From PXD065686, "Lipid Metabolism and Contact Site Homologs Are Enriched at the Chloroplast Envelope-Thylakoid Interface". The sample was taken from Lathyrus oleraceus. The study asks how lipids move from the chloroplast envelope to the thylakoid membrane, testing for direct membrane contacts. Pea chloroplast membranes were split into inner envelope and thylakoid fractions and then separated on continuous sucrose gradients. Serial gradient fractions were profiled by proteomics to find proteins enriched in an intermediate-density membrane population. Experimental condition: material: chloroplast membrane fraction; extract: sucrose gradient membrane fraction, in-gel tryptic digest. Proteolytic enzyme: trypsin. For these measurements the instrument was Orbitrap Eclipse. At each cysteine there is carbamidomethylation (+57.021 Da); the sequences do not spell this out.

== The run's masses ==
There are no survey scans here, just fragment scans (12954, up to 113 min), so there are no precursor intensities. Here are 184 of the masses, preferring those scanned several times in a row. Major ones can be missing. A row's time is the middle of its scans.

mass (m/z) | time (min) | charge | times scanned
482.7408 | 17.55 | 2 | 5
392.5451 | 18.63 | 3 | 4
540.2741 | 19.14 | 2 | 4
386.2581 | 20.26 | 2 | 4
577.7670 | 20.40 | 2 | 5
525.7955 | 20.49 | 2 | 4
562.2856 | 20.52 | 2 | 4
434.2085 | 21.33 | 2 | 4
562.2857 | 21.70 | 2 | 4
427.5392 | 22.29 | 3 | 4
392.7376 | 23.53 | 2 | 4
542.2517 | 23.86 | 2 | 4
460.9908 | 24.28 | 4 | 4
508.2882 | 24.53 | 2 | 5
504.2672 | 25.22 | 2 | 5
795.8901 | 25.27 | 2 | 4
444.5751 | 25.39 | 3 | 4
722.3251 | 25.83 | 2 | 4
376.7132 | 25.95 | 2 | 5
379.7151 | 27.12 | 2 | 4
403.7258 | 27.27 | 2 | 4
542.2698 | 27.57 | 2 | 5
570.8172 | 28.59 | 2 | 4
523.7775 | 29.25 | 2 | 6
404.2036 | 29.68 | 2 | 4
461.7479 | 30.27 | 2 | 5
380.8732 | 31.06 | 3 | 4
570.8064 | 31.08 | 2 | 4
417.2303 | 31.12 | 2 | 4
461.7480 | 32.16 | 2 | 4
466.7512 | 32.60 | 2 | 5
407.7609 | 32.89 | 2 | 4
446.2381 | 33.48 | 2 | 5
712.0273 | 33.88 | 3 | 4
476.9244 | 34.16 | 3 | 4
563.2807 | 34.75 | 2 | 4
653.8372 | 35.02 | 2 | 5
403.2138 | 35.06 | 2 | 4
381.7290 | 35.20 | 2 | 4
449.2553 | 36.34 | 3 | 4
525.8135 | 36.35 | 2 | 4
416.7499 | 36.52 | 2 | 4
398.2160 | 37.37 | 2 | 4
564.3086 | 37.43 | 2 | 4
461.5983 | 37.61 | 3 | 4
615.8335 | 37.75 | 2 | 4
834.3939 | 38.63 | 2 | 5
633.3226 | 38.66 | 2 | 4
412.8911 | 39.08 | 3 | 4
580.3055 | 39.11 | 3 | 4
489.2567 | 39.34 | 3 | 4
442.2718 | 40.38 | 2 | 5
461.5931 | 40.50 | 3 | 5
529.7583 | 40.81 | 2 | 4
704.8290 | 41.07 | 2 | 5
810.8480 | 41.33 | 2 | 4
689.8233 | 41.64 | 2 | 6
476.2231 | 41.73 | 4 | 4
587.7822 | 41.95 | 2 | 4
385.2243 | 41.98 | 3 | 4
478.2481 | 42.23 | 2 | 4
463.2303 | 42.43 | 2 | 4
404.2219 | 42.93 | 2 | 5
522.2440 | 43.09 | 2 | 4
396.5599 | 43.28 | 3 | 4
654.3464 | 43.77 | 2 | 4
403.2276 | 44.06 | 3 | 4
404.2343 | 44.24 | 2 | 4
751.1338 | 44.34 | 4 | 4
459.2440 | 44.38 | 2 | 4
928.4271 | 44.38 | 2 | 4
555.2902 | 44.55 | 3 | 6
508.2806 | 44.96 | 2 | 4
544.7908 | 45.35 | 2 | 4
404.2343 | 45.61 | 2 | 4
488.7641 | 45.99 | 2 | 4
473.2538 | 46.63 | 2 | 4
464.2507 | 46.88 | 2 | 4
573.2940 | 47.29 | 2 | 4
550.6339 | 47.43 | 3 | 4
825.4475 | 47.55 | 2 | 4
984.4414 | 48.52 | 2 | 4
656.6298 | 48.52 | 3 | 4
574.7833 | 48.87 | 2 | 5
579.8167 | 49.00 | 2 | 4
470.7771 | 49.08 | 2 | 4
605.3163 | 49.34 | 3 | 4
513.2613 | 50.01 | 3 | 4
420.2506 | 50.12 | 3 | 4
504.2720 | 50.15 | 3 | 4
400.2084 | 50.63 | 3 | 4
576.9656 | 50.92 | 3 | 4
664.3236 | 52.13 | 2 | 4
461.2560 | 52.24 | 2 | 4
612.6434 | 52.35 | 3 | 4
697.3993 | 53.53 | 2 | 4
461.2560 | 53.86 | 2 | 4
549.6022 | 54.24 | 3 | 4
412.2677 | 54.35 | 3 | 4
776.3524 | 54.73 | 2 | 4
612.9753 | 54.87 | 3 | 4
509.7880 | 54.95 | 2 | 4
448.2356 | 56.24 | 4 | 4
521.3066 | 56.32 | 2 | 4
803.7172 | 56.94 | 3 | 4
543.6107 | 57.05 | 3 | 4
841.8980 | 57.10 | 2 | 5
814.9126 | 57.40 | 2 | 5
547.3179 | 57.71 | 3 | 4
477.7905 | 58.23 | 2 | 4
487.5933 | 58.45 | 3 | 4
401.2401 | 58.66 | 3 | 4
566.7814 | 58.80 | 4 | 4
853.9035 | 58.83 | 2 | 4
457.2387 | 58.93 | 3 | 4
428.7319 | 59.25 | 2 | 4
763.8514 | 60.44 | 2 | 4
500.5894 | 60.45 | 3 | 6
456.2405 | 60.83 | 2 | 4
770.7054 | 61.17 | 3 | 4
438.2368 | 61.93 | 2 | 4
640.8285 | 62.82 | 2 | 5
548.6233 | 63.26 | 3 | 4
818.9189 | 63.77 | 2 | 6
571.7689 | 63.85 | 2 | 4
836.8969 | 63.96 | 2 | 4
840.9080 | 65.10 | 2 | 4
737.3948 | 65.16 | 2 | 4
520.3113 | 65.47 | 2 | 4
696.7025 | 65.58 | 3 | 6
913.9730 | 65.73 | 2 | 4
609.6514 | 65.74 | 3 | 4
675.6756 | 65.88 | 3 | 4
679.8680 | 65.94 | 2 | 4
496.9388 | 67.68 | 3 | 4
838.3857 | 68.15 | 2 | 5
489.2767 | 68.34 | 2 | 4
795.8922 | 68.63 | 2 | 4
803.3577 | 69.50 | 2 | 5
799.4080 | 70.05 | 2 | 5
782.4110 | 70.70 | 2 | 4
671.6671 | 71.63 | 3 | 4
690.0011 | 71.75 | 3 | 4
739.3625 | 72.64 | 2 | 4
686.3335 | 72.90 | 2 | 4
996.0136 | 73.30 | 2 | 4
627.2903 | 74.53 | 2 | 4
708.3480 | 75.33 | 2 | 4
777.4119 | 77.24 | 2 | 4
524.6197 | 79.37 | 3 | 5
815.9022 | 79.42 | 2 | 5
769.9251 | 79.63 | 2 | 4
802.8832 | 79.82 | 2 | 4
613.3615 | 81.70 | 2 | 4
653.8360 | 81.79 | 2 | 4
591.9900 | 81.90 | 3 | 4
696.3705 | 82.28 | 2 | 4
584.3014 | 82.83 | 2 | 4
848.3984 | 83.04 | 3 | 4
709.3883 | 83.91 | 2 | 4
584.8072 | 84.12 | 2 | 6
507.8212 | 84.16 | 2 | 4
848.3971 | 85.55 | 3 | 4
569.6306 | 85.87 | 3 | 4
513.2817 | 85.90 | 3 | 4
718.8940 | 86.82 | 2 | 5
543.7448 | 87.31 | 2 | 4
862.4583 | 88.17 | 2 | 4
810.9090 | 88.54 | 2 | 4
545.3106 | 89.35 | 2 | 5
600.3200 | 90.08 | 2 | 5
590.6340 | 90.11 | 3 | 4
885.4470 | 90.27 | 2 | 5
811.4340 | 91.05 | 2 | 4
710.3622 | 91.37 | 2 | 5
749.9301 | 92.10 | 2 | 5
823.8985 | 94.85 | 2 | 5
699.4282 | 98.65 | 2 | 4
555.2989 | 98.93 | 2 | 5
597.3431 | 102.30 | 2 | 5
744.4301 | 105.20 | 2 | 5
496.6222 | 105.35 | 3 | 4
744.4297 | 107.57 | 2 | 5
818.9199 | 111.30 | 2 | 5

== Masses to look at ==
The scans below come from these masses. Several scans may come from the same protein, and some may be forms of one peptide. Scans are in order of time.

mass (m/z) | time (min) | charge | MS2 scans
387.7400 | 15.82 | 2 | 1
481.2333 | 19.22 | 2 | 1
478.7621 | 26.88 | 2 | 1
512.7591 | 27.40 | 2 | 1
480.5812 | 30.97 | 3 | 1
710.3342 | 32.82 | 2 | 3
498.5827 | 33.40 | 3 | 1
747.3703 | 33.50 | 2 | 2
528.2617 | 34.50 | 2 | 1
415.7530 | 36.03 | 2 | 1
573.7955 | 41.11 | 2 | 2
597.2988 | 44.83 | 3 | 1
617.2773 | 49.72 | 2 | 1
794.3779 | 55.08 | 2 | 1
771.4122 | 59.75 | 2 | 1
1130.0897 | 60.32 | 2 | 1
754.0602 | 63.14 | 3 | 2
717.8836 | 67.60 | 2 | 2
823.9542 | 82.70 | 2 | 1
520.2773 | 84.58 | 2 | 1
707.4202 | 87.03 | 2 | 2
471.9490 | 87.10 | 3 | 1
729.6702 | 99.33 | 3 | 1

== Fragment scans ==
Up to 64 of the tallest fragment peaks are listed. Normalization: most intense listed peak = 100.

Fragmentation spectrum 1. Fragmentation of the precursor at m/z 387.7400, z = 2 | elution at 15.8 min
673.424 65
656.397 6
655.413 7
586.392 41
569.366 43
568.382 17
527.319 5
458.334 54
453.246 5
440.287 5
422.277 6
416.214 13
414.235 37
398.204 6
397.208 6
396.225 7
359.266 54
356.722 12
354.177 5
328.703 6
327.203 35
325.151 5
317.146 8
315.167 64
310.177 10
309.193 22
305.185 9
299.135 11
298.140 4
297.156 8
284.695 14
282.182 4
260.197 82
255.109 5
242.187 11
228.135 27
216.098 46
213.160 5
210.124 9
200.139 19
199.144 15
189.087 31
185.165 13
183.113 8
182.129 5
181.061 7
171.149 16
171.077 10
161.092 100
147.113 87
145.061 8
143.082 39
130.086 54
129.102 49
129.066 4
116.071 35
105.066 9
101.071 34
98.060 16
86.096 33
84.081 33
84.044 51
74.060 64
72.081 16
Interpretation: TSQVVIK - 99%
Protein: Translocon at the outer membrane of chloroplasts 64 (TOC64, Q9MUK5)
Annotated peaks: y1 (147.11), y2 (260.20), y3 (359.27), y4 (458.33), y5 (586.39), y6 (673.42), b2 (189.09), b3 (317.15), b4 (416.21), y1-H2O (129.10), y1-NH3 (130.09), y2-H2O (242.19), y5-NH3 (569.37), y6-H2O (655.41), y6-NH3 (656.40), y6-NH3++ (328.70), b2-H2O (171.08), b3-H2O (299.14), b4-H2O (398.20), a1 (74.06), a2 (161.09), int(VV-CO) (171.15), int(VI-CO) (185.17), int(VV) (199.14), int(QV-CO) (200.14), int(VI) (213.16), int(SQ) (216.10), int(QV) (228.14), int(SQV-H2O) (297.16), int(SQV) (315.17), int(QVV) (327.20), int(SQVV) (414.24), int(QVVI) (440.29), imm. V (72.08), imm. Q-NH3 (84.04), imm. K-NH3 (84.08), imm. L/I (86.10), imm. Q (101.07)

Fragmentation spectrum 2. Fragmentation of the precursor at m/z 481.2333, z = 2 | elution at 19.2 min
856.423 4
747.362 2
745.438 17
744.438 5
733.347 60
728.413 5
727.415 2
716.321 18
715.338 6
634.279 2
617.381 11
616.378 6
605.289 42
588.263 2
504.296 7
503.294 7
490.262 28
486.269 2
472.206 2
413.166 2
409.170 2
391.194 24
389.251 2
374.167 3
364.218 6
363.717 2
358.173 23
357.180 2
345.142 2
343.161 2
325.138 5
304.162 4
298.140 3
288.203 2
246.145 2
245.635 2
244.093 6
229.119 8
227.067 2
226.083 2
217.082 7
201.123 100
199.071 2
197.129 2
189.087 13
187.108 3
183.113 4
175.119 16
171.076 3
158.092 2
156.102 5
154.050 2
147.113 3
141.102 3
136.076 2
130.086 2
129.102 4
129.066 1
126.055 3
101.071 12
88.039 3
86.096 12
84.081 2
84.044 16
Interpretation: DIQDVSER - 99%
Protein: GDT1 family protein (KIW84_061298, A0A9D4W3E5)
Annotated peaks: y1 (175.12), y2 (304.16), y3 (391.19), y4 (490.26), y4++ (245.64), y5 (605.29), y6 (733.35), b2 (229.12), b3 (357.18), b4 (472.21), y1-NH3 (158.09), y3-NH3 (374.17), y5-NH3 (588.26), y6-H2O (715.34), y6-NH3 (716.32), y6-H2O++ (358.17), a1 (88.04), a2 (201.12), int(VS) (187.11), int(QD) (244.09), int(QDV) (343.16), imm. E-H2O (84.04), imm. L/I (86.10), imm. Q (101.07)
Apparently also in the isolation window: SEQLNTIR (2+), giving b2 (217.08), y2 (288.20), b3 (345.14), y3 (389.25), y4 (503.29), y5 (616.38), y6 (744.44)

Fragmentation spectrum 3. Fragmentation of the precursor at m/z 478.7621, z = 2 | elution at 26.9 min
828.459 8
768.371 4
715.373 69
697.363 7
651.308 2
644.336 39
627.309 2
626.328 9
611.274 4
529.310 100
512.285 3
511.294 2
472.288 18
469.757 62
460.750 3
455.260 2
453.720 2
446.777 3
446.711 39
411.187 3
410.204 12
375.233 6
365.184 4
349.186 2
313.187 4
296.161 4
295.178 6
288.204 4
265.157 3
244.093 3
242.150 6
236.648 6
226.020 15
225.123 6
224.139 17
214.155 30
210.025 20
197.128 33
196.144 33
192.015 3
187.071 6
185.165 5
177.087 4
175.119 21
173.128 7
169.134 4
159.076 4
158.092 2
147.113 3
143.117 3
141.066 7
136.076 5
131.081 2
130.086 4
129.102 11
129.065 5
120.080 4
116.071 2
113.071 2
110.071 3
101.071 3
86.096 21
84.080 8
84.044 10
Interpretation: QLADGPSIR - 99%
Protein: Aminomethyltransferase, mitochondrial (GDCST, P49364)
Annotated peaks: y1 (175.12), y2 (288.20), y3 (375.23), y4 (472.29), y4++ (236.65), y5 (529.31), y5++ (265.16), y6 (644.34), y7 (715.37), y8 (828.46), b2 (242.15), b3 (313.19), y1-NH3 (158.09), y4-NH3 (455.26), y5-H2O (511.29), y5-NH3 (512.29), y6-H2O (626.33), y6-NH3 (627.31), y7-H2O (697.36), y7-H2O++ (349.19), b2-H2O (224.14), b2-NH3 (225.12), b3-H2O (295.18), b3-NH3 (296.16), b4-H2O (410.20), b4-NH3 (411.19), b7-H2O (651.31), a1 (101.07), a2 (214.16), p-H2O++ (469.76), int(AD-CO) (159.08), int(AD) (187.07), int(ADG) (244.09), imm. Q-NH3 (84.04), imm. L/I (86.10)

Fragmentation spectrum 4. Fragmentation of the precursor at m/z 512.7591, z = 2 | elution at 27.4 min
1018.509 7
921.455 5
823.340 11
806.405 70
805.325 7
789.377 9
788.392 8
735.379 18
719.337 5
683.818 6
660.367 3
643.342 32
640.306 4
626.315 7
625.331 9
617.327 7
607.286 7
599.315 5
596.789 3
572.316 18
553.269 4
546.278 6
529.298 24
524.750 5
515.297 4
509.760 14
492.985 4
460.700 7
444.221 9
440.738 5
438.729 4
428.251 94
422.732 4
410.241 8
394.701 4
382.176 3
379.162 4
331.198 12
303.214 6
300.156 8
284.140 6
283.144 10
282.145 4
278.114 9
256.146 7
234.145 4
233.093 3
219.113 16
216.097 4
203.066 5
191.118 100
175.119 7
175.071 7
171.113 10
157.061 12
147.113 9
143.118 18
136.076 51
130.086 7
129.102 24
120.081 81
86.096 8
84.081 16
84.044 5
Interpretation: AFYNTPPSK - 99%
Protein: Photosynthetic NDH subunit of subcomplex B 2, chloroplastic (KIW84_032995, A0A9D4XZ08)
Annotated peaks: y1 (147.11), y2 (234.15), y3 (331.20), y4 (428.25), y5 (529.30), y6 (643.34), y7 (806.41), b2 (219.11), b3 (382.18), y1-H2O (129.10), y1-NH3 (130.09), y4-H2O (410.24), y5-H2O++ (256.15), y6-H2O (625.33), y6-NH3 (626.32), y7-H2O (788.39), y7-NH3 (789.38), y7-H2O++ (394.70), a2 (191.12), int(NT) (216.10), int(YN) (278.11), int(PPS) (282.15), int(YNT) (379.16), imm. K-NH3 (84.08), imm. F (120.08), imm. Y (136.08)

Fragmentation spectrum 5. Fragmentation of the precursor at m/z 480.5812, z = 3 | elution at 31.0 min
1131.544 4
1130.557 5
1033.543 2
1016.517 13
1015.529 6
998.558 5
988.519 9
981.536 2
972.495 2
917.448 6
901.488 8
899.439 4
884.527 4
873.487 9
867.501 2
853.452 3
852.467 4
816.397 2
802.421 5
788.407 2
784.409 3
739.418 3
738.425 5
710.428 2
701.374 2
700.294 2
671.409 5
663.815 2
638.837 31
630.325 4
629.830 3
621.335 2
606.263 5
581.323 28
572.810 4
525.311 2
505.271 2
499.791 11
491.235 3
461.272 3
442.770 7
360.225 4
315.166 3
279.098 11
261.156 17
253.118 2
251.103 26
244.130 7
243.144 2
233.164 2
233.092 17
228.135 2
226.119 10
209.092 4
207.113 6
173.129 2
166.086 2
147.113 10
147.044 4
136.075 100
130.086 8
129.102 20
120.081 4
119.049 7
Interpretation: YDYNGRPLTVNK - 99%
Protein: RRM domain-containing protein (KIW84_053485, A0A9D4WST4)
Annotated peaks: y1 (147.11), y2 (261.16), y3 (360.23), y4 (461.27), y6 (671.41), y8 (884.53), y8++ (442.77), y9++ (499.79), y10++ (581.32), y11++ (638.84), b2 (279.10), y1-H2O (129.10), y1-NH3 (130.09), y2-H2O (243.14), y2-NH3 (244.13), y8-NH3 (867.50), y10-NH3++ (572.81), y11-H2O++ (629.83), y11-NH3++ (630.33), a2 (251.10), int(TVN) (315.17), int(YNGR) (491.24), imm. Y (136.08)

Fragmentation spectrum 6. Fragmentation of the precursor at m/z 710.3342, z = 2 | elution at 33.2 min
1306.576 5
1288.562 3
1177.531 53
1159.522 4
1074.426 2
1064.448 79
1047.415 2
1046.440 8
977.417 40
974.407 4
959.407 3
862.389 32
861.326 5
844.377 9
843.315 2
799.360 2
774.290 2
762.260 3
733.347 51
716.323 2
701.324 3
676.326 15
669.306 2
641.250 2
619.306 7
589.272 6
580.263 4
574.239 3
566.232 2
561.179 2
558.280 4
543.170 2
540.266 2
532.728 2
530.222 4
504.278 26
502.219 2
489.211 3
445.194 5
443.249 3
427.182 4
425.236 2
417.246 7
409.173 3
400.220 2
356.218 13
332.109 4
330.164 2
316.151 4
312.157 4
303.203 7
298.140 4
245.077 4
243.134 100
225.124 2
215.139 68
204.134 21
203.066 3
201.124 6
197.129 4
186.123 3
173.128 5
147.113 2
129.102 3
Interpretation: IELSDEGGDSNVGK - 99%
Protein: Protein RETICULATA, chloroplastic (KIW84_034296, A0A9D4Y2F9)
Annotated peaks: y1 (147.11), y2 (204.13), y3 (303.20), y4 (417.25), y5 (504.28), y6 (619.31), y7 (676.33), y8 (733.35), y9 (862.39), y10 (977.42), y10++ (489.21), y11 (1064.45), y11++ (532.73), y12 (1177.53), y12++ (589.27), y13 (1306.58), b2 (243.13), b3 (356.22), b4 (443.25), b5 (558.28), y1-H2O (129.10), y2-H2O (186.12), y4-NH3 (400.22), y8-NH3 (716.32), y9-H2O (844.38), y10-H2O (959.41), y11-H2O (1046.44), y11-NH3 (1047.42), y12-H2O (1159.52), y12-H2O++ (580.26), y13-H2O (1288.56), b2-H2O (225.12), b4-H2O (425.24), b5-H2O (540.27), b6-H2O (669.31), a2 (215.14), p-H2O++ (701.32), int(LS-CO) (173.13), int(LS) (201.12), int(SD) (203.07), int(DE) (245.08), int(LSD-H2O) (298.14), int(ELS-H2O) (312.16), int(LSD) (316.15), int(ELS) (330.16), int(SDE) (332.11), int(ELSD) (445.19)

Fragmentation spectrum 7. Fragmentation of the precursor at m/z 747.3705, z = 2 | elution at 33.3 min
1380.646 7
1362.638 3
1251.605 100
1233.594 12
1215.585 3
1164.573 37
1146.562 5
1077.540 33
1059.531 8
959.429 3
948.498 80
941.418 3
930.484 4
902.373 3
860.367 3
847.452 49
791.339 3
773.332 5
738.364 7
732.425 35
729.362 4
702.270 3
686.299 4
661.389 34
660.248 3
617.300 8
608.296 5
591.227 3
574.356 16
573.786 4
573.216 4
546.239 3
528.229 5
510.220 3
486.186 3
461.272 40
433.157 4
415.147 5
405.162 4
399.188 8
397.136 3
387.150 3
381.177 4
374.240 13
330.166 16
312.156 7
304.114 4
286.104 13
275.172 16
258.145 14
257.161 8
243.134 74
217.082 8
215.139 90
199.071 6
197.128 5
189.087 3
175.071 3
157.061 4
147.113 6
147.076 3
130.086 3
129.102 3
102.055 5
Interpretation: LESSETDASLSVQK - 99%
Protein: Uncharacterized protein (KIW84_056192, A0A9D4WYN2)
Annotated peaks: y1 (147.11), y2 (275.17), y3 (374.24), y4 (461.27), y5 (574.36), y6 (661.39), y7 (732.43), y8 (847.45), y9 (948.50), y10 (1077.54), y11 (1164.57), y12 (1251.61), y13 (1380.65), b2 (243.13), b3 (330.17), b5 (546.24), y1-H2O (129.10), y1-NH3 (130.09), y2-H2O (257.16), y2-NH3 (258.15), y9-H2O (930.48), y10-H2O (1059.53), y11-H2O (1146.56), y11-H2O++ (573.79), y12-H2O (1233.59), y12-H2O++ (617.30), y13-H2O (1362.64), b3-H2O (312.16), b4-H2O (399.19), b5-H2O (528.23), b9-H2O (902.37), a2 (215.14), p-H2O++ (738.36), int(SS-CO) (147.08), int(SS-H2O) (157.06), int(SS) (175.07), int(ES-CO) (189.09), int(ES-H2O) (199.07), int(ES) (217.08), int(ESS-H2O) (286.10), int(ESS) (304.11), int(SSET) (405.16), int(ESSE) (433.16), imm. E (102.06)

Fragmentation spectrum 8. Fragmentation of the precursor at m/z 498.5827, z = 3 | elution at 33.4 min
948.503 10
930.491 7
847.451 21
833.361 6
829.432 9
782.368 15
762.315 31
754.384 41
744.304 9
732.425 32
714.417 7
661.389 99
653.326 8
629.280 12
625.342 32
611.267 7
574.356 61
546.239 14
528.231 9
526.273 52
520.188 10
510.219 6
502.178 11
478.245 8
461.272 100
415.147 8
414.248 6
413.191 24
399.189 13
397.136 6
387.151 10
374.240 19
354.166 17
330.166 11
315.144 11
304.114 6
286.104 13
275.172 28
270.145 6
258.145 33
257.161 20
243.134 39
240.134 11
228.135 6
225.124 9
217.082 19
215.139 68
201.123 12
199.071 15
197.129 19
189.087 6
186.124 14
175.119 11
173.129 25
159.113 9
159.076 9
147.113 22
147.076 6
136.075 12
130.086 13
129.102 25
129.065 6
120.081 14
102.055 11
The same neutral mass as scan 7, in a different charge state and at about the same time. The peaks in common include scan 7's y2, y3, y4, y5, y6, y7, y8 and y9.
Interpretation: LESSETDASLSVQK - 99%
Protein: Uncharacterized protein (KIW84_056192, A0A9D4WYN2)
Annotated peaks: y1 (147.11), y2 (275.17), y3 (374.24), y4 (461.27), y5 (574.36), y6 (661.39), y7 (732.43), y8 (847.45), y9 (948.50), b2 (243.13), b3 (330.17), b5 (546.24), b7 (762.32), y1-H2O (129.10), y1-NH3 (130.09), y2-H2O (257.16), y2-NH3 (258.15), y7-H2O (714.42), y9-H2O (930.49), b2-H2O (225.12), b4-H2O (399.19), b5-H2O (528.23), b6-H2O (629.28), b7-H2O (744.30), a2 (215.14), int(AS) (159.08), int(SL-CO) (173.13), int(ES-CO) (189.09), int(ES-H2O) (199.07), int(SL) (201.12), int(ES) (217.08), int(VQ) (228.14), int(ESS-H2O) (286.10), int(ESS) (304.11), imm. E (102.06)

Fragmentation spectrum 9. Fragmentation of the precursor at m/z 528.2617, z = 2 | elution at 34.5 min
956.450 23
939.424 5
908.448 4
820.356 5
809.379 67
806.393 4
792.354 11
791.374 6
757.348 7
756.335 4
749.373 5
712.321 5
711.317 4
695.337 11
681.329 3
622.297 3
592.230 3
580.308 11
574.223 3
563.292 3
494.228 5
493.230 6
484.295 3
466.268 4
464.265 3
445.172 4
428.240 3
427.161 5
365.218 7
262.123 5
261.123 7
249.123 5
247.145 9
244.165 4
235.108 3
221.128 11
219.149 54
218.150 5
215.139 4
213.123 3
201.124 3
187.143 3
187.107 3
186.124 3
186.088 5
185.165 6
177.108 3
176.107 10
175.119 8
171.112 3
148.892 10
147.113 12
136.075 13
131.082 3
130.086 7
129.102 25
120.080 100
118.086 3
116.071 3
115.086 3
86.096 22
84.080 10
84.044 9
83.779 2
Interpretation: VFNDNTFAK - 99%
Protein: D-3-phosphoglycerate dehydrogenase (KIW84_076834, A0A9D4VZB7)
Annotated peaks: y1 (147.11), y2 (218.15), y3 (365.22), y4 (466.27), y5 (580.31), y6 (695.34), y7 (809.38), y8 (956.45), b2 (247.15), y1-H2O (129.10), y1-NH3 (130.09), y2-NH3 (201.12), y7-H2O (791.37), y7-NH3 (792.35), y8-NH3 (939.42), b7-H2O (820.36), a2 (219.15), int(TF-CO) (221.13), int(TF) (249.12), int(NDNT) (445.17), imm. K-NH3 (84.08), imm. F (120.08)

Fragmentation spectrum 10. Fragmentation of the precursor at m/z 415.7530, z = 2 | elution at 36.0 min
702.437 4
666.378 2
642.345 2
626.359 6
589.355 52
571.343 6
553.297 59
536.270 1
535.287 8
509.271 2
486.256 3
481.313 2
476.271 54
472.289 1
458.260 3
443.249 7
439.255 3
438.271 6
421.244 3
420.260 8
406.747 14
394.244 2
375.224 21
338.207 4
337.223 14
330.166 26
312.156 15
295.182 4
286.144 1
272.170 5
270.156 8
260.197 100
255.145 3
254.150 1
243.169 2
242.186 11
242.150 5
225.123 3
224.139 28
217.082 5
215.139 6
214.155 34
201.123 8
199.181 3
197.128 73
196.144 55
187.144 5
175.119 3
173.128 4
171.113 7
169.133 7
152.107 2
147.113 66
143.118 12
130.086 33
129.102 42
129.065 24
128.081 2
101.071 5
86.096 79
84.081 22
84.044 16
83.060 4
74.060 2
Interpretation: QILTDIK - 99%
Protein: Ribosomal 40S subunit protein S13 (KIW84_053920, A0A9D4WRP5)
Annotated peaks: y1 (147.11), y2 (260.20), y3 (375.22), y4 (476.27), y5 (589.36), y5++ (295.18), y6 (702.44), b2 (242.15), y1-H2O (129.10), y1-NH3 (130.09), y2-H2O (242.19), y2-NH3 (243.17), y4-H2O (458.26), y5-H2O (571.34), b2-H2O (224.14), b2-NH3 (225.12), b3-H2O (337.22), b3-NH3 (338.21), b4-H2O (438.27), b4-NH3 (439.26), b5-H2O (553.30), b6-H2O (666.38), a1 (101.07), a2 (214.16), p-H2O++ (406.75), int(LT-CO) (187.14), int(LT-H2O) (197.13), int(LT) (215.14), int(TD) (217.08), int(LTD-H2O) (312.16), int(LTD) (330.17), int(ILTD) (443.25), imm. T (74.06), imm. Q-NH3 (84.04), imm. K-NH3 (84.08), imm. L/I (86.10)

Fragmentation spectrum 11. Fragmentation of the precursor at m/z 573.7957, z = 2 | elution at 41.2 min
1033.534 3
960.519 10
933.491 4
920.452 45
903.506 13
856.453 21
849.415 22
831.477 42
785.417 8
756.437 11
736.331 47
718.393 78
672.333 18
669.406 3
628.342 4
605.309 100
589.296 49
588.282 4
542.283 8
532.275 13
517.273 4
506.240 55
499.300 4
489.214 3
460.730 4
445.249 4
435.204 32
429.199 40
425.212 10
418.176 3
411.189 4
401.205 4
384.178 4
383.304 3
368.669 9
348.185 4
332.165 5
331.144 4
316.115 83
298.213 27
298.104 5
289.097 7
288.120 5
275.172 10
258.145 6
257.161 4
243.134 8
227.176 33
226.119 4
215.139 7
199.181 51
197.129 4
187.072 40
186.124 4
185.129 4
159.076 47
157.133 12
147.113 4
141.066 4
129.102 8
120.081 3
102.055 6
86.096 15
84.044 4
Interpretation: DAELIVACQK - 99%
Protein: Rhodanese-like domain-containing protein 11 (KIW84_053472, A0A9D4WSS5)
Annotated peaks: y1 (147.11), y2 (275.17), y3 (435.20), y4 (506.24), y5 (605.31), y6 (718.39), y7 (831.48), y8 (960.52), b2 (187.07), b3 (316.12), b4 (429.20), b5 (542.28), y1-H2O (129.10), y2-H2O (257.16), y2-NH3 (258.15), y3-NH3 (418.18), y4-NH3 (489.21), y5-NH3 (588.28), b3-H2O (298.10), b4-H2O (411.19), a2 (159.08), a3 (288.12), a4 (401.21), int(EL-CO) (215.14), int(EL) (243.13), int(CQ) (289.10), int(VAC) (331.14), imm. E-H2O (84.04), imm. L/I (86.10), imm. E (102.06)
Apparently also in the isolation window: LLAIM(+15.99)GPSGSGK (2+), giving b2 (227.18), b3 (298.21), y6 (532.28), y7 (589.30), y8 (736.33), y9 (849.42), y10 (920.45), y11 (1033.53)

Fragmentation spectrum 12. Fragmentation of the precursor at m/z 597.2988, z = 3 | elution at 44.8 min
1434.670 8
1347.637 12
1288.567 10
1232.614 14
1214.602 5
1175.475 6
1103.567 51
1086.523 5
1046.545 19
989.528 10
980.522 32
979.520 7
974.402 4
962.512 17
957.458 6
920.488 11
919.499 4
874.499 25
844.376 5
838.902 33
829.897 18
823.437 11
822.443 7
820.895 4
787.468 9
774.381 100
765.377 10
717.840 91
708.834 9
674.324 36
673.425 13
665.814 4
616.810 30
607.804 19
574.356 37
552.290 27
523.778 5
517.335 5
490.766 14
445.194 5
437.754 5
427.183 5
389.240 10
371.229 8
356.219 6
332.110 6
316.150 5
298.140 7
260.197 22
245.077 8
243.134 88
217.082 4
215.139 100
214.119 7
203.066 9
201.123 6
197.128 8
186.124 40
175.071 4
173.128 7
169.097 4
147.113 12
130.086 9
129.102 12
Compared with scan 6, the neutral mass is about 370.22 Da heavier. The peaks in common include that scan's b2, b3 and y1. Moved by the same mass: that scan's y2 to 574.36 (y5 here), y3 to 673.43 (y6 here), y4 to 787.47 (y7 here), y5 to 874.50 (y8 here), y6 to 989.53 (y9 here).
Interpretation: IELSDEGGDSNVGKELK - 99%
Protein: Protein RETICULATA, chloroplastic (KIW84_034296, A0A9D4Y2F9)
Annotated peaks: y1 (147.11), y2 (260.20), y3 (389.24), y4 (517.34), y5 (574.36), y6 (673.43), y7 (787.47), y8 (874.50), y8++ (437.75), y9 (989.53), y10 (1046.55), y10++ (523.78), y11 (1103.57), y11++ (552.29), y12 (1232.61), y12++ (616.81), y13 (1347.64), y13++ (674.32), y14 (1434.67), y14++ (717.84), y15++ (774.38), y16++ (838.90), b2 (243.13), b3 (356.22), y1-H2O (129.10), y1-NH3 (130.09), y3-H2O (371.23), y12-H2O (1214.60), y12-H2O++ (607.80), y13-NH3++ (665.81), y14-H2O++ (708.83), y15-H2O++ (765.38), y16-H2O++ (829.90), a2 (215.14), int(LS-CO) (173.13), int(SD-CO) (175.07), int(GK) (186.12), int(LS) (201.12), int(SD) (203.07), int(NV) (214.12), int(DE-CO) (217.08), int(DE) (245.08), int(LSD-H2O) (298.14), int(LSD) (316.15), int(SDE) (332.11), int(ELSD) (445.19)

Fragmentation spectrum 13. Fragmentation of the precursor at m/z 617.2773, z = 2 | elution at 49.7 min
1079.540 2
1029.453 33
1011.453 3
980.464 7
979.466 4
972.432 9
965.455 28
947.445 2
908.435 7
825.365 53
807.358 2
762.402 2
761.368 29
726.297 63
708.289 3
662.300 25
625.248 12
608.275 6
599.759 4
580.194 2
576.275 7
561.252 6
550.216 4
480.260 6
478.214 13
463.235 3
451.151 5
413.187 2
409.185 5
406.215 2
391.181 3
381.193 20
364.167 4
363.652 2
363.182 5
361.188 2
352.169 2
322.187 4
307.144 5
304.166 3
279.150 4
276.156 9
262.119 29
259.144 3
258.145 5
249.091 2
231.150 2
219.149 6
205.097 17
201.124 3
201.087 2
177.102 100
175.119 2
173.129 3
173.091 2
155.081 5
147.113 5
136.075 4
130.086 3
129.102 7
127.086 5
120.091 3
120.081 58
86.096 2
Interpretation: GFGFVTM(+15.99)SDEK - 99%
Protein: RRM domain-containing protein (KIW84_053485, A0A9D4WST4)
Annotated peaks: y1 (147.11), y2 (276.16), y3 (391.18), y4 (478.21), y5 (625.25), y6 (726.30), y6++ (363.65), y7 (825.37), y7++ (413.19), y8 (972.43), y9 (1029.45), b2 (205.10), b3 (262.12), b4 (409.19), y1-H2O (129.10), y1-NH3 (130.09), y2-H2O (258.15), y5-CH4SO (561.25), y6-CH4SO (662.30), y6-H2O (708.29), y7-CH4SO (761.37), y7-H2O (807.36), y8-CH4SO (908.44), y9-CH4SO (965.46), y9-H2O (1011.45), a2 (177.10), a4 (381.19), p-H2O++ (608.28), int(VT-CO) (173.13), int(VT) (201.12), int(TM(+15.99)) (249.09), int(GFV) (304.17), int(TM(+15.99)SD) (451.15), imm. F (120.08)

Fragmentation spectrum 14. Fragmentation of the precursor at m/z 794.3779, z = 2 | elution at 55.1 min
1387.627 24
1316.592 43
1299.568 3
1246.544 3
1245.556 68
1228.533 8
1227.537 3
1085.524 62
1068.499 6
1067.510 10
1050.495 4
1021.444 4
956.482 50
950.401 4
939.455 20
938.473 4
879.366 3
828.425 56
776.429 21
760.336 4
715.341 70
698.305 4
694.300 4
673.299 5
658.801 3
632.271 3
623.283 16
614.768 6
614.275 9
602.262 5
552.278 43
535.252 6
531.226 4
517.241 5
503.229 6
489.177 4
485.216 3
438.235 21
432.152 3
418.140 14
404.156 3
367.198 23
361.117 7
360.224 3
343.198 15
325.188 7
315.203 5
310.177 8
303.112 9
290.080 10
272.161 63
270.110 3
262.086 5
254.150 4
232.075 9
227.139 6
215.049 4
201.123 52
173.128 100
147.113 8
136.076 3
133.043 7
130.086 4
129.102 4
Interpretation: SLAACEQLYNAGYK - 99%
Protein: Rhodanese-like domain-containing protein 11 (KIW84_053472, A0A9D4WSS5)
Annotated peaks: y1 (147.11), y2 (310.18), y3 (367.20), y4 (438.24), y5 (552.28), y6 (715.34), y7 (828.43), y8 (956.48), y9 (1085.52), y10 (1245.56), y10++ (623.28), y11 (1316.59), y11++ (658.80), y12 (1387.63), b2 (201.12), b3 (272.16), b4 (343.20), b5 (503.23), b6 (632.27), b7 (760.34), y1-H2O (129.10), y1-NH3 (130.09), y5-NH3 (535.25), y8-NH3 (939.46), y9-H2O (1067.51), y9-NH3 (1068.50), y10-H2O (1227.54), y10-NH3 (1228.53), y10-H2O++ (614.28), y10-NH3++ (614.77), y11-NH3 (1299.57), b3-H2O (254.15), b4-H2O (325.19), b5-H2O (485.22), a2 (173.13), a4 (315.20), int(AC) (232.08), int(CE-CO) (262.09), int(CE) (290.08), int(AAC) (303.11), int(ACE) (361.12), int(CEQ) (418.14), int(AACE) (432.15), int(ACEQ) (489.18), int(CEQL) (531.23), imm. C(cam) (133.04), imm. Y (136.08)

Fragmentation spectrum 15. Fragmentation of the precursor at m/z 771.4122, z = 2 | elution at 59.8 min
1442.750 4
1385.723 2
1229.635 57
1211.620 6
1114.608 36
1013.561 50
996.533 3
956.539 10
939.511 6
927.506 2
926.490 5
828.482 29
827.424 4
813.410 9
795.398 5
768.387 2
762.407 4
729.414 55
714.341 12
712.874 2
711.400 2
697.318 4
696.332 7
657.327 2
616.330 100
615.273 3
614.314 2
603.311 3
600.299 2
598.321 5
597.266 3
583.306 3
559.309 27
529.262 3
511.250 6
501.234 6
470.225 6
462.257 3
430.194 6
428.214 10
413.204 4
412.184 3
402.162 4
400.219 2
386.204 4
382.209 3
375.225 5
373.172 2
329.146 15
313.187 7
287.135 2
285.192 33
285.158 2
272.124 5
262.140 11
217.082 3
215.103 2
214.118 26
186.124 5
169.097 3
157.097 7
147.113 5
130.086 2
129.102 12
Interpretation: VGGVDTGQVIGPSLDK - 99%
Protein: GST C-terminal domain-containing protein (KIW84_061748, A0A9D4W6N9)
Annotated peaks: y1 (147.11), y2 (262.14), y3 (375.23), y4 (462.26), y5 (559.31), y6 (616.33), y7 (729.41), y8 (828.48), y9 (956.54), y10 (1013.56), y11 (1114.61), y12 (1229.64), y14 (1385.72), y15 (1442.75), b2 (157.10), b3 (214.12), b4 (313.19), b5 (428.21), b6 (529.26), b8 (714.34), b9 (813.41), b10 (926.49), y1-NH3 (130.09), y6-H2O (598.32), y7-H2O (711.40), y9-NH3 (939.51), y10-NH3 (996.53), y12-H2O (1211.62), y15-H2O++ (712.87), b6-H2O (511.25), b8-H2O (696.33), b8-NH3 (697.32), b9-H2O (795.40), a2 (129.10), a3 (186.12), a4 (285.19), a5 (400.22), p-H2O++ (762.41), int(VD) (215.10), int(DT) (217.08), int(GVD) (272.12), int(GQV) (285.16), int(TGQ) (287.14), int(GGVD) (329.15), int(GVDT) (373.17), int(TGQV) (386.20), int(DTGQ) (402.16), int(PSLD) (413.20)

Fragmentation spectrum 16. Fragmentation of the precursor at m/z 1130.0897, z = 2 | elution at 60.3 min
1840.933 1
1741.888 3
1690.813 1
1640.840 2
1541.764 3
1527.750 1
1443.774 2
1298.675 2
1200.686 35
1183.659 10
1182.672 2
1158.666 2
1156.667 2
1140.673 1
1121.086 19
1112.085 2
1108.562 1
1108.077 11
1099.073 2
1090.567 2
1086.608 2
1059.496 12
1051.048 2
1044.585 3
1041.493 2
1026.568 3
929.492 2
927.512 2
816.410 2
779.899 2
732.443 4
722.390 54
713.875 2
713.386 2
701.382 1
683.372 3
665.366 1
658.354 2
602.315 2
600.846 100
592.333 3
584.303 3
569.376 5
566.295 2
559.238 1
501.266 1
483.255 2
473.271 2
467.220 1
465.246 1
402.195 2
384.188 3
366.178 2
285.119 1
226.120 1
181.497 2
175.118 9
Interpretation: GTGSVVTVDQDPNTRYPVVVR - 99%
Protein: Uncharacterized protein (KIW84_061780, A0A9D4W584)
Annotated peaks: y1 (175.12), y5 (569.38), y6 (732.44), y10 (1200.69), y10++ (600.85), y11++ (658.35), y12 (1443.77), y12++ (722.39), y13++ (779.90), y16++ (929.49), y19++ (1051.05), b5 (402.20), b6 (501.27), b7 (602.32), b8 (701.38), b9 (816.41), b11 (1059.50), b15 (1527.75), b16 (1690.81), y9-NH3 (1086.61), y10-H2O (1182.67), y10-NH3 (1183.66), y10-NH3++ (592.33), y11-NH3 (1298.68), y12-H2O++ (713.39), y12-NH3++ (713.88), y13-NH3 (1541.76), y14-NH3 (1640.84), y15-NH3 (1741.89), y16-NH3 (1840.93), b4-H2O (285.12), b5-H2O (384.19), b6-H2O (483.26), b7-H2O (584.30), b8-H2O (683.37), b11-H2O (1041.49), a6 (473.27), p-H2O++ (1121.09)

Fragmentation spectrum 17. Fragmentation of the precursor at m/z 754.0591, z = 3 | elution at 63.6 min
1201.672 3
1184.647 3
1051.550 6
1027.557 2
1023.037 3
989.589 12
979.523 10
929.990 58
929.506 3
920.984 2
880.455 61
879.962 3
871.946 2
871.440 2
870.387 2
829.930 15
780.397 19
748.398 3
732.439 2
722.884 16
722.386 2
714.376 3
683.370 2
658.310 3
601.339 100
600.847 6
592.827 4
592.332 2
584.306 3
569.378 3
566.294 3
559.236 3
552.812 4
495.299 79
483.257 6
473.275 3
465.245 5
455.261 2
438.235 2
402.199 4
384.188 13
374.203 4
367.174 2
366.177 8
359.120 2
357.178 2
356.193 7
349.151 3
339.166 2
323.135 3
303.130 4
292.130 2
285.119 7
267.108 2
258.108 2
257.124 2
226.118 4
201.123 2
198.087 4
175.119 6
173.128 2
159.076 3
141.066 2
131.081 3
Relative to scan 16, the neutral mass is about 0.99 Da heavier. Recurring here: scan 16's b5, y1, y5 and y6. Shifted by that mass, divided by the ion's charge: scan 16's y10 to 1201.67, y10++ to 601.34, y12++ to 722.88, y13++ to 780.40, y16++ to 929.99.
Interpretation: GTGSVVTVDQDPN(+0.98)TRYPVVVR - 99%
Protein: Uncharacterized protein (KIW84_061780, A0A9D4W584)
Annotated peaks: y1 (175.12), y5 (569.38), y6 (732.44), y8 (989.59), y8++ (495.30), y9++ (552.81), y10 (1201.67), y10++ (601.34), y12++ (722.88), y13++ (780.40), y14++ (829.93), y15++ (880.46), y16++ (929.99), y17++ (979.52), y18++ (1023.04), y19++ (1051.55), b2 (159.08), b4 (303.13), b5 (402.20), y10-NH3 (1184.65), y10-H2O++ (592.33), y10-NH3++ (592.83), y12-NH3++ (714.38), y15-NH3++ (871.95), y16-H2O++ (920.98), b2-H2O (141.07), b3-H2O (198.09), b4-H2O (285.12), b5-H2O (384.19), b6-H2O (483.26), b7-H2O (584.31), b8-H2O (683.37), a2 (131.08), a5 (374.20), int(VT-CO) (173.13), int(VT) (201.12), int(DQD) (359.12)

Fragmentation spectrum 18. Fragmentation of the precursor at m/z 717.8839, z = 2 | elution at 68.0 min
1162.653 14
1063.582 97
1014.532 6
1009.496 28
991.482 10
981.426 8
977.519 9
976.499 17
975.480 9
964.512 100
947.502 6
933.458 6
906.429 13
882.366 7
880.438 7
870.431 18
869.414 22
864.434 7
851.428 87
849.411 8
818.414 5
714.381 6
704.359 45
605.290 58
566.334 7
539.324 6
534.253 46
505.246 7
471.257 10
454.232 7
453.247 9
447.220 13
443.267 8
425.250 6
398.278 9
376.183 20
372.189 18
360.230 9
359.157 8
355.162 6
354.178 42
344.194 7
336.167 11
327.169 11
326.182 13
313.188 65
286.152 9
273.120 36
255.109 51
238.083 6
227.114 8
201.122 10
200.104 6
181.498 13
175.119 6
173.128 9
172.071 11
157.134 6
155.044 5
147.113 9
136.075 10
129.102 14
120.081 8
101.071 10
Interpretation: GNTVVLFVASANDK - 99%
Protein: PsbP domain-containing protein 6 (KIW84_032724, A0A9D4XYQ7)
Annotated peaks: y1 (147.11), y3 (376.18), y4 (447.22), y5 (534.25), y6 (605.29), y7 (704.36), y8 (851.43), y9 (964.51), y10 (1063.58), y11 (1162.65), b2 (172.07), b3 (273.12), b4 (372.19), b5 (471.26), y1-H2O (129.10), y3-NH3 (359.16), b2-NH3 (155.04), b3-H2O (255.11), b4-H2O (354.18), b4-NH3 (355.16), b5-H2O (453.25), b5-NH3 (454.23), b6-H2O (566.33), b7-NH3 (714.38), a4 (344.19), int(TV-CO) (173.13), int(TV) (201.12), int(VLF) (360.23), imm. F (120.08)

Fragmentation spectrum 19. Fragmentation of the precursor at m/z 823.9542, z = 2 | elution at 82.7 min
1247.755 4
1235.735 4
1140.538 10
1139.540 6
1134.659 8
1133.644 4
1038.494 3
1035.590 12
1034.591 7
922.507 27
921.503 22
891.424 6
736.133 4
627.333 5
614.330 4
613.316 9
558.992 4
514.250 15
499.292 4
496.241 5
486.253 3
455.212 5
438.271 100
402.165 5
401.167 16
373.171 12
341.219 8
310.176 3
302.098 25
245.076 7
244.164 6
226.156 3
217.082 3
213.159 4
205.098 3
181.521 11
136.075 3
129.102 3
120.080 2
Interpretation: DEGVLVIPTVADPPPK - 99%
Protein: Translocon at the outer membrane of chloroplasts 64 (TOC64, Q9MUK5)
Annotated peaks: y2 (244.16), y3 (341.22), y4 (438.27), y9 (921.50), y10 (1034.59), b2 (245.08), b3 (302.10), b4 (401.17), b5 (514.25), b6 (613.32), y1-H2O (129.10), y2-H2O (226.16), b5-H2O (496.24), a2 (217.08), a4 (373.17), a5 (486.25), int(VL) (213.16)

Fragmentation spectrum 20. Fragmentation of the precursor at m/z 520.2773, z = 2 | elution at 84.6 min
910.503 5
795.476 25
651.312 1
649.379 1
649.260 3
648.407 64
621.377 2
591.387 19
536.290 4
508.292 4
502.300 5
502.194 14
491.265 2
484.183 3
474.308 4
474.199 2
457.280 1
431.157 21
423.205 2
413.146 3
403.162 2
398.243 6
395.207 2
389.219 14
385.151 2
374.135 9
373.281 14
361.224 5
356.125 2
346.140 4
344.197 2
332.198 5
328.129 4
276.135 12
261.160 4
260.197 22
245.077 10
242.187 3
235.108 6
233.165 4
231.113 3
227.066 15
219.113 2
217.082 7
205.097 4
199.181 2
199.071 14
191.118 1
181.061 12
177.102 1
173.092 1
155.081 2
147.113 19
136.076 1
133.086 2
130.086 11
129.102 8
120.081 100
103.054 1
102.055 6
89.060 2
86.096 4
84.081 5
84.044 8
Interpretation: EDFGAFLLK - 99%
Protein: Translocon at the outer membrane of chloroplasts 64 (TOC64, Q9MUK5)
Annotated peaks: y1 (147.11), y2 (260.20), y3 (373.28), y5 (591.39), y6 (648.41), y7 (795.48), y7++ (398.24), y8 (910.50), b2 (245.08), y1-H2O (129.10), y1-NH3 (130.09), y2-H2O (242.19), b2-H2O (227.07), b3-H2O (374.14), b4-H2O (431.16), b5-H2O (502.19), b6-H2O (649.26), a1 (102.06), a2 (217.08), int(FG-CO) (177.10), int(AF-CO) (191.12), int(FG) (205.10), int(AF) (219.11), int(FL-CO) (233.17), int(FL) (261.16), int(FGA) (276.14), int(AFL) (332.20), int(GAFL) (389.22), int(FGAF) (423.21), imm. E-H2O (84.04), imm. K-NH3 (84.08), imm. L/I (86.10), imm. F (120.08)

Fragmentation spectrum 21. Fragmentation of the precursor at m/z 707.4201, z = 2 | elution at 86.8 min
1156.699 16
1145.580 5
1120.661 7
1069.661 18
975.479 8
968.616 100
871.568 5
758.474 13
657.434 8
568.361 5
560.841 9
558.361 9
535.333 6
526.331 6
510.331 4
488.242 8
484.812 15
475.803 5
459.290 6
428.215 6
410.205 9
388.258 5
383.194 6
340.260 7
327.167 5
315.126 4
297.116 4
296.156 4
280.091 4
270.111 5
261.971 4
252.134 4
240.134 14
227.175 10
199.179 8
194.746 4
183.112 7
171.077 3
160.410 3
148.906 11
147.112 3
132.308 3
Interpretation: GSLSTPLTVVAAGLK - 99%
Protein: Uncharacterized protein (KIW84_076842, A0A9D4VZA9)
Annotated peaks: y1 (147.11), y4 (388.26), y5 (459.29), y6 (558.36), y7 (657.43), y8 (758.47), y9 (871.57), y10 (968.62), y10++ (484.81), y11 (1069.66), y11++ (535.33), y12 (1156.70), y10-H2O++ (475.80), y11-H2O++ (526.33), b3-H2O (240.13), b4-H2O (327.17), b5-H2O (428.22), int(PLTVV) (510.33)

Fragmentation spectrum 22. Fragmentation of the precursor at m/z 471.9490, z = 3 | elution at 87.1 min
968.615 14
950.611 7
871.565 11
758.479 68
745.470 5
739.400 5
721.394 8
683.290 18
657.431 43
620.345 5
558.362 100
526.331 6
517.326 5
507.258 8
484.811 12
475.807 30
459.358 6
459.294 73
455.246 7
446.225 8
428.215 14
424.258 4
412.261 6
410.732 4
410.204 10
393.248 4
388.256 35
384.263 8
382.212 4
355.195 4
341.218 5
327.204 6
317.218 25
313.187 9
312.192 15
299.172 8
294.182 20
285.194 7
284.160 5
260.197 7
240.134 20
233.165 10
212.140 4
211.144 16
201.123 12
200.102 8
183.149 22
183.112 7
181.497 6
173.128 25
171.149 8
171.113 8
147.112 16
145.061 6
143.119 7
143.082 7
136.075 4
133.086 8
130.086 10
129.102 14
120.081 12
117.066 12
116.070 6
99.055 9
The same neutral mass as scan 21, in a different charge state and at about the same time. Recurring here: that scan's y4, y5, y6, y7, y8, y9, y10 and y10++.
Interpretation: GSLSTPLTVVAAGLK - 99%
Protein: Uncharacterized protein (KIW84_076842, A0A9D4VZA9)
Annotated peaks: y1 (147.11), y2 (260.20), y3 (317.22), y4 (388.26), y5 (459.29), y6 (558.36), y7 (657.43), y8 (758.48), y9 (871.57), y10 (968.62), y10++ (484.81), b2 (145.06), b5 (446.23), y1-H2O (129.10), y1-NH3 (130.09), y10-H2O (950.61), y10-H2O++ (475.81), y11-H2O++ (526.33), b3-H2O (240.13), b5-H2O (428.22), b8-H2O (739.40), a2 (117.07), int(AA) (143.08), int(VA-CO) (143.12), int(VA) (171.11), int(SL-CO) (173.13), int(SL-H2O) (183.11), int(PL-CO) (183.15), int(AAG) (200.10), int(SL) (201.12), int(PL) (211.14), int(TPL-H2O) (294.18), int(VAAG) (299.17), int(TPL) (312.19), int(AAGL) (313.19), int(VVAA) (341.22)

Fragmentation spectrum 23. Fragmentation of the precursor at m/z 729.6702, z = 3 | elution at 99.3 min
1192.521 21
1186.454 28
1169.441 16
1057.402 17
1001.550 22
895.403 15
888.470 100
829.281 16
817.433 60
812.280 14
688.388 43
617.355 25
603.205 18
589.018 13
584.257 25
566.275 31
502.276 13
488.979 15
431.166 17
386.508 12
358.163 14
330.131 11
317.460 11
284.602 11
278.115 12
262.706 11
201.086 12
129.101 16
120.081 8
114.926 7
Interpretation: N(+0.98)GDNNSPELDELAEAEELVK - 70%; else NGDN(+0.98)NSPELDELAEAEELVK - 10%; else NGDNN(+0.98)SPELDELAEAEELVK - 5%
Positional isomers that this scan does not fully resolve.
Protein: GDT1 family protein (KIW84_061298, A0A9D4W3E5)
Annotated peaks (best match): y5 (617.36), y6 (688.39), y7 (817.43), y8 (888.47), y9 (1001.55), b6 (603.21), b8 (829.28), b10 (1057.40), b11 (1186.45), y1-H2O (129.10), b8-NH3 (812.28), b11-NH3 (1169.44), int(AE) (201.09), int(EAE) (330.13), int(ELD) (358.16), int(PELDE) (584.26)

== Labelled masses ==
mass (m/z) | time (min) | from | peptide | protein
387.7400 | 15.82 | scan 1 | TSQVVIK | TOC64
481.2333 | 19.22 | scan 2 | DIQDVSER | GDT1 family protein (A0A9D4W3E5)
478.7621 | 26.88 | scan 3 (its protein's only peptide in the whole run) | QLADGPSIR | GDCST (rests on one peptide)
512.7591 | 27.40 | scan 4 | AFYNTPPSK | Photosynthetic NDH subunit of subcomplex B 2, chloroplastic (A0A9D4XZ08)
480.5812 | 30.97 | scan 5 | YDYNGRPLTVNK | RRM domain-containing protein (A0A9D4WST4)
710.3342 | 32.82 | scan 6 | IELSDEGGDSNVGK | Protein RETICULATA, chloroplastic (A0A9D4Y2F9)
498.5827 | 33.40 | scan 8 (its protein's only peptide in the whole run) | LESSETDASLSVQK | Uncharacterized protein (A0A9D4WYN2) (rests on one peptide)
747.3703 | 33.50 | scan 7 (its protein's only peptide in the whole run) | LESSETDASLSVQK | Uncharacterized protein (A0A9D4WYN2) (rests on one peptide)
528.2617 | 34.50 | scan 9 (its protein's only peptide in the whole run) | VFNDNTFAK | D-3-phosphoglycerate dehydrogenase (A0A9D4VZB7) (rests on one peptide)
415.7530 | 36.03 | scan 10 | QILTDIK | Ribosomal 40S subunit protein S13 (A0A9D4WRP5)
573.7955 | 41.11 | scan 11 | DAELIVACQK | Rhodanese-like domain-containing protein 11 (A0A9D4WSS5)
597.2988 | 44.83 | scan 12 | IELSDEGGDSNVGKELK | Protein RETICULATA, chloroplastic (A0A9D4Y2F9)
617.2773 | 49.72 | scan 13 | GFGFVTM(+15.99)SDEK | RRM domain-containing protein (A0A9D4WST4)
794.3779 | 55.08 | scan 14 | SLAACEQLYNAGYK | Rhodanese-like domain-containing protein 11 (A0A9D4WSS5)
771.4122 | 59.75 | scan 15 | VGGVDTGQVIGPSLDK | GST C-terminal domain-containing protein (A0A9D4W6N9)
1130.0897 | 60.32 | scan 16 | GTGSVVTVDQDPNTRYPVVVR | Uncharacterized protein (A0A9D4W584)
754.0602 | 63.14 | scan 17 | GTGSVVTVDQDPN(+0.98)TRYPVVVR | Uncharacterized protein (A0A9D4W584)
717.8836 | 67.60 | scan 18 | GNTVVLFVASANDK | PsbP domain-containing protein 6 (A0A9D4XYQ7)
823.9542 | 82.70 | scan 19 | DEGVLVIPTVADPPPK | TOC64
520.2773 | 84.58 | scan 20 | EDFGAFLLK | TOC64
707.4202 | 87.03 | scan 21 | GSLSTPLTVVAAGLK | Uncharacterized protein (A0A9D4VZA9)
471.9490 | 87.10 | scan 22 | GSLSTPLTVVAAGLK | Uncharacterized protein (A0A9D4VZA9)
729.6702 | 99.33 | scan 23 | N(+0.98)GDNNSPELDELAEAEELVK (site uncertain) | GDT1 family protein (A0A9D4W3E5)

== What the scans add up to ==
- Scans 1, 19 and 20: 3 peptides of Translocon at the outer membrane of chloroplasts 64 (TOC64, Q9MUK5). These scans cover residues 35-43, 253-259 and 372-387 of its 593 residues.
- Scans 2 and 23: 2 peptides of GDT1 family protein (KIW84_061298, A0A9D4W3E5). These scans cover residues 120-127 and 279-298 of its 395 residues.
- Scans 5 and 13: 2 peptides of RRM domain-containing protein (KIW84_053485, A0A9D4WST4). These scans cover residues 203-214 and 278-288 of its 321 residues.
- Scans 6 and 12: 2 peptides of Protein RETICULATA, chloroplastic (KIW84_034296, A0A9D4Y2F9). These scans cover residues 89-105 of its 447 residues.
- Scans 11 and 14: 2 peptides of Rhodanese-like domain-containing protein 11 (KIW84_053472, A0A9D4WSS5). These scans cover residues 175-184 and 188-201 of its 290 residues.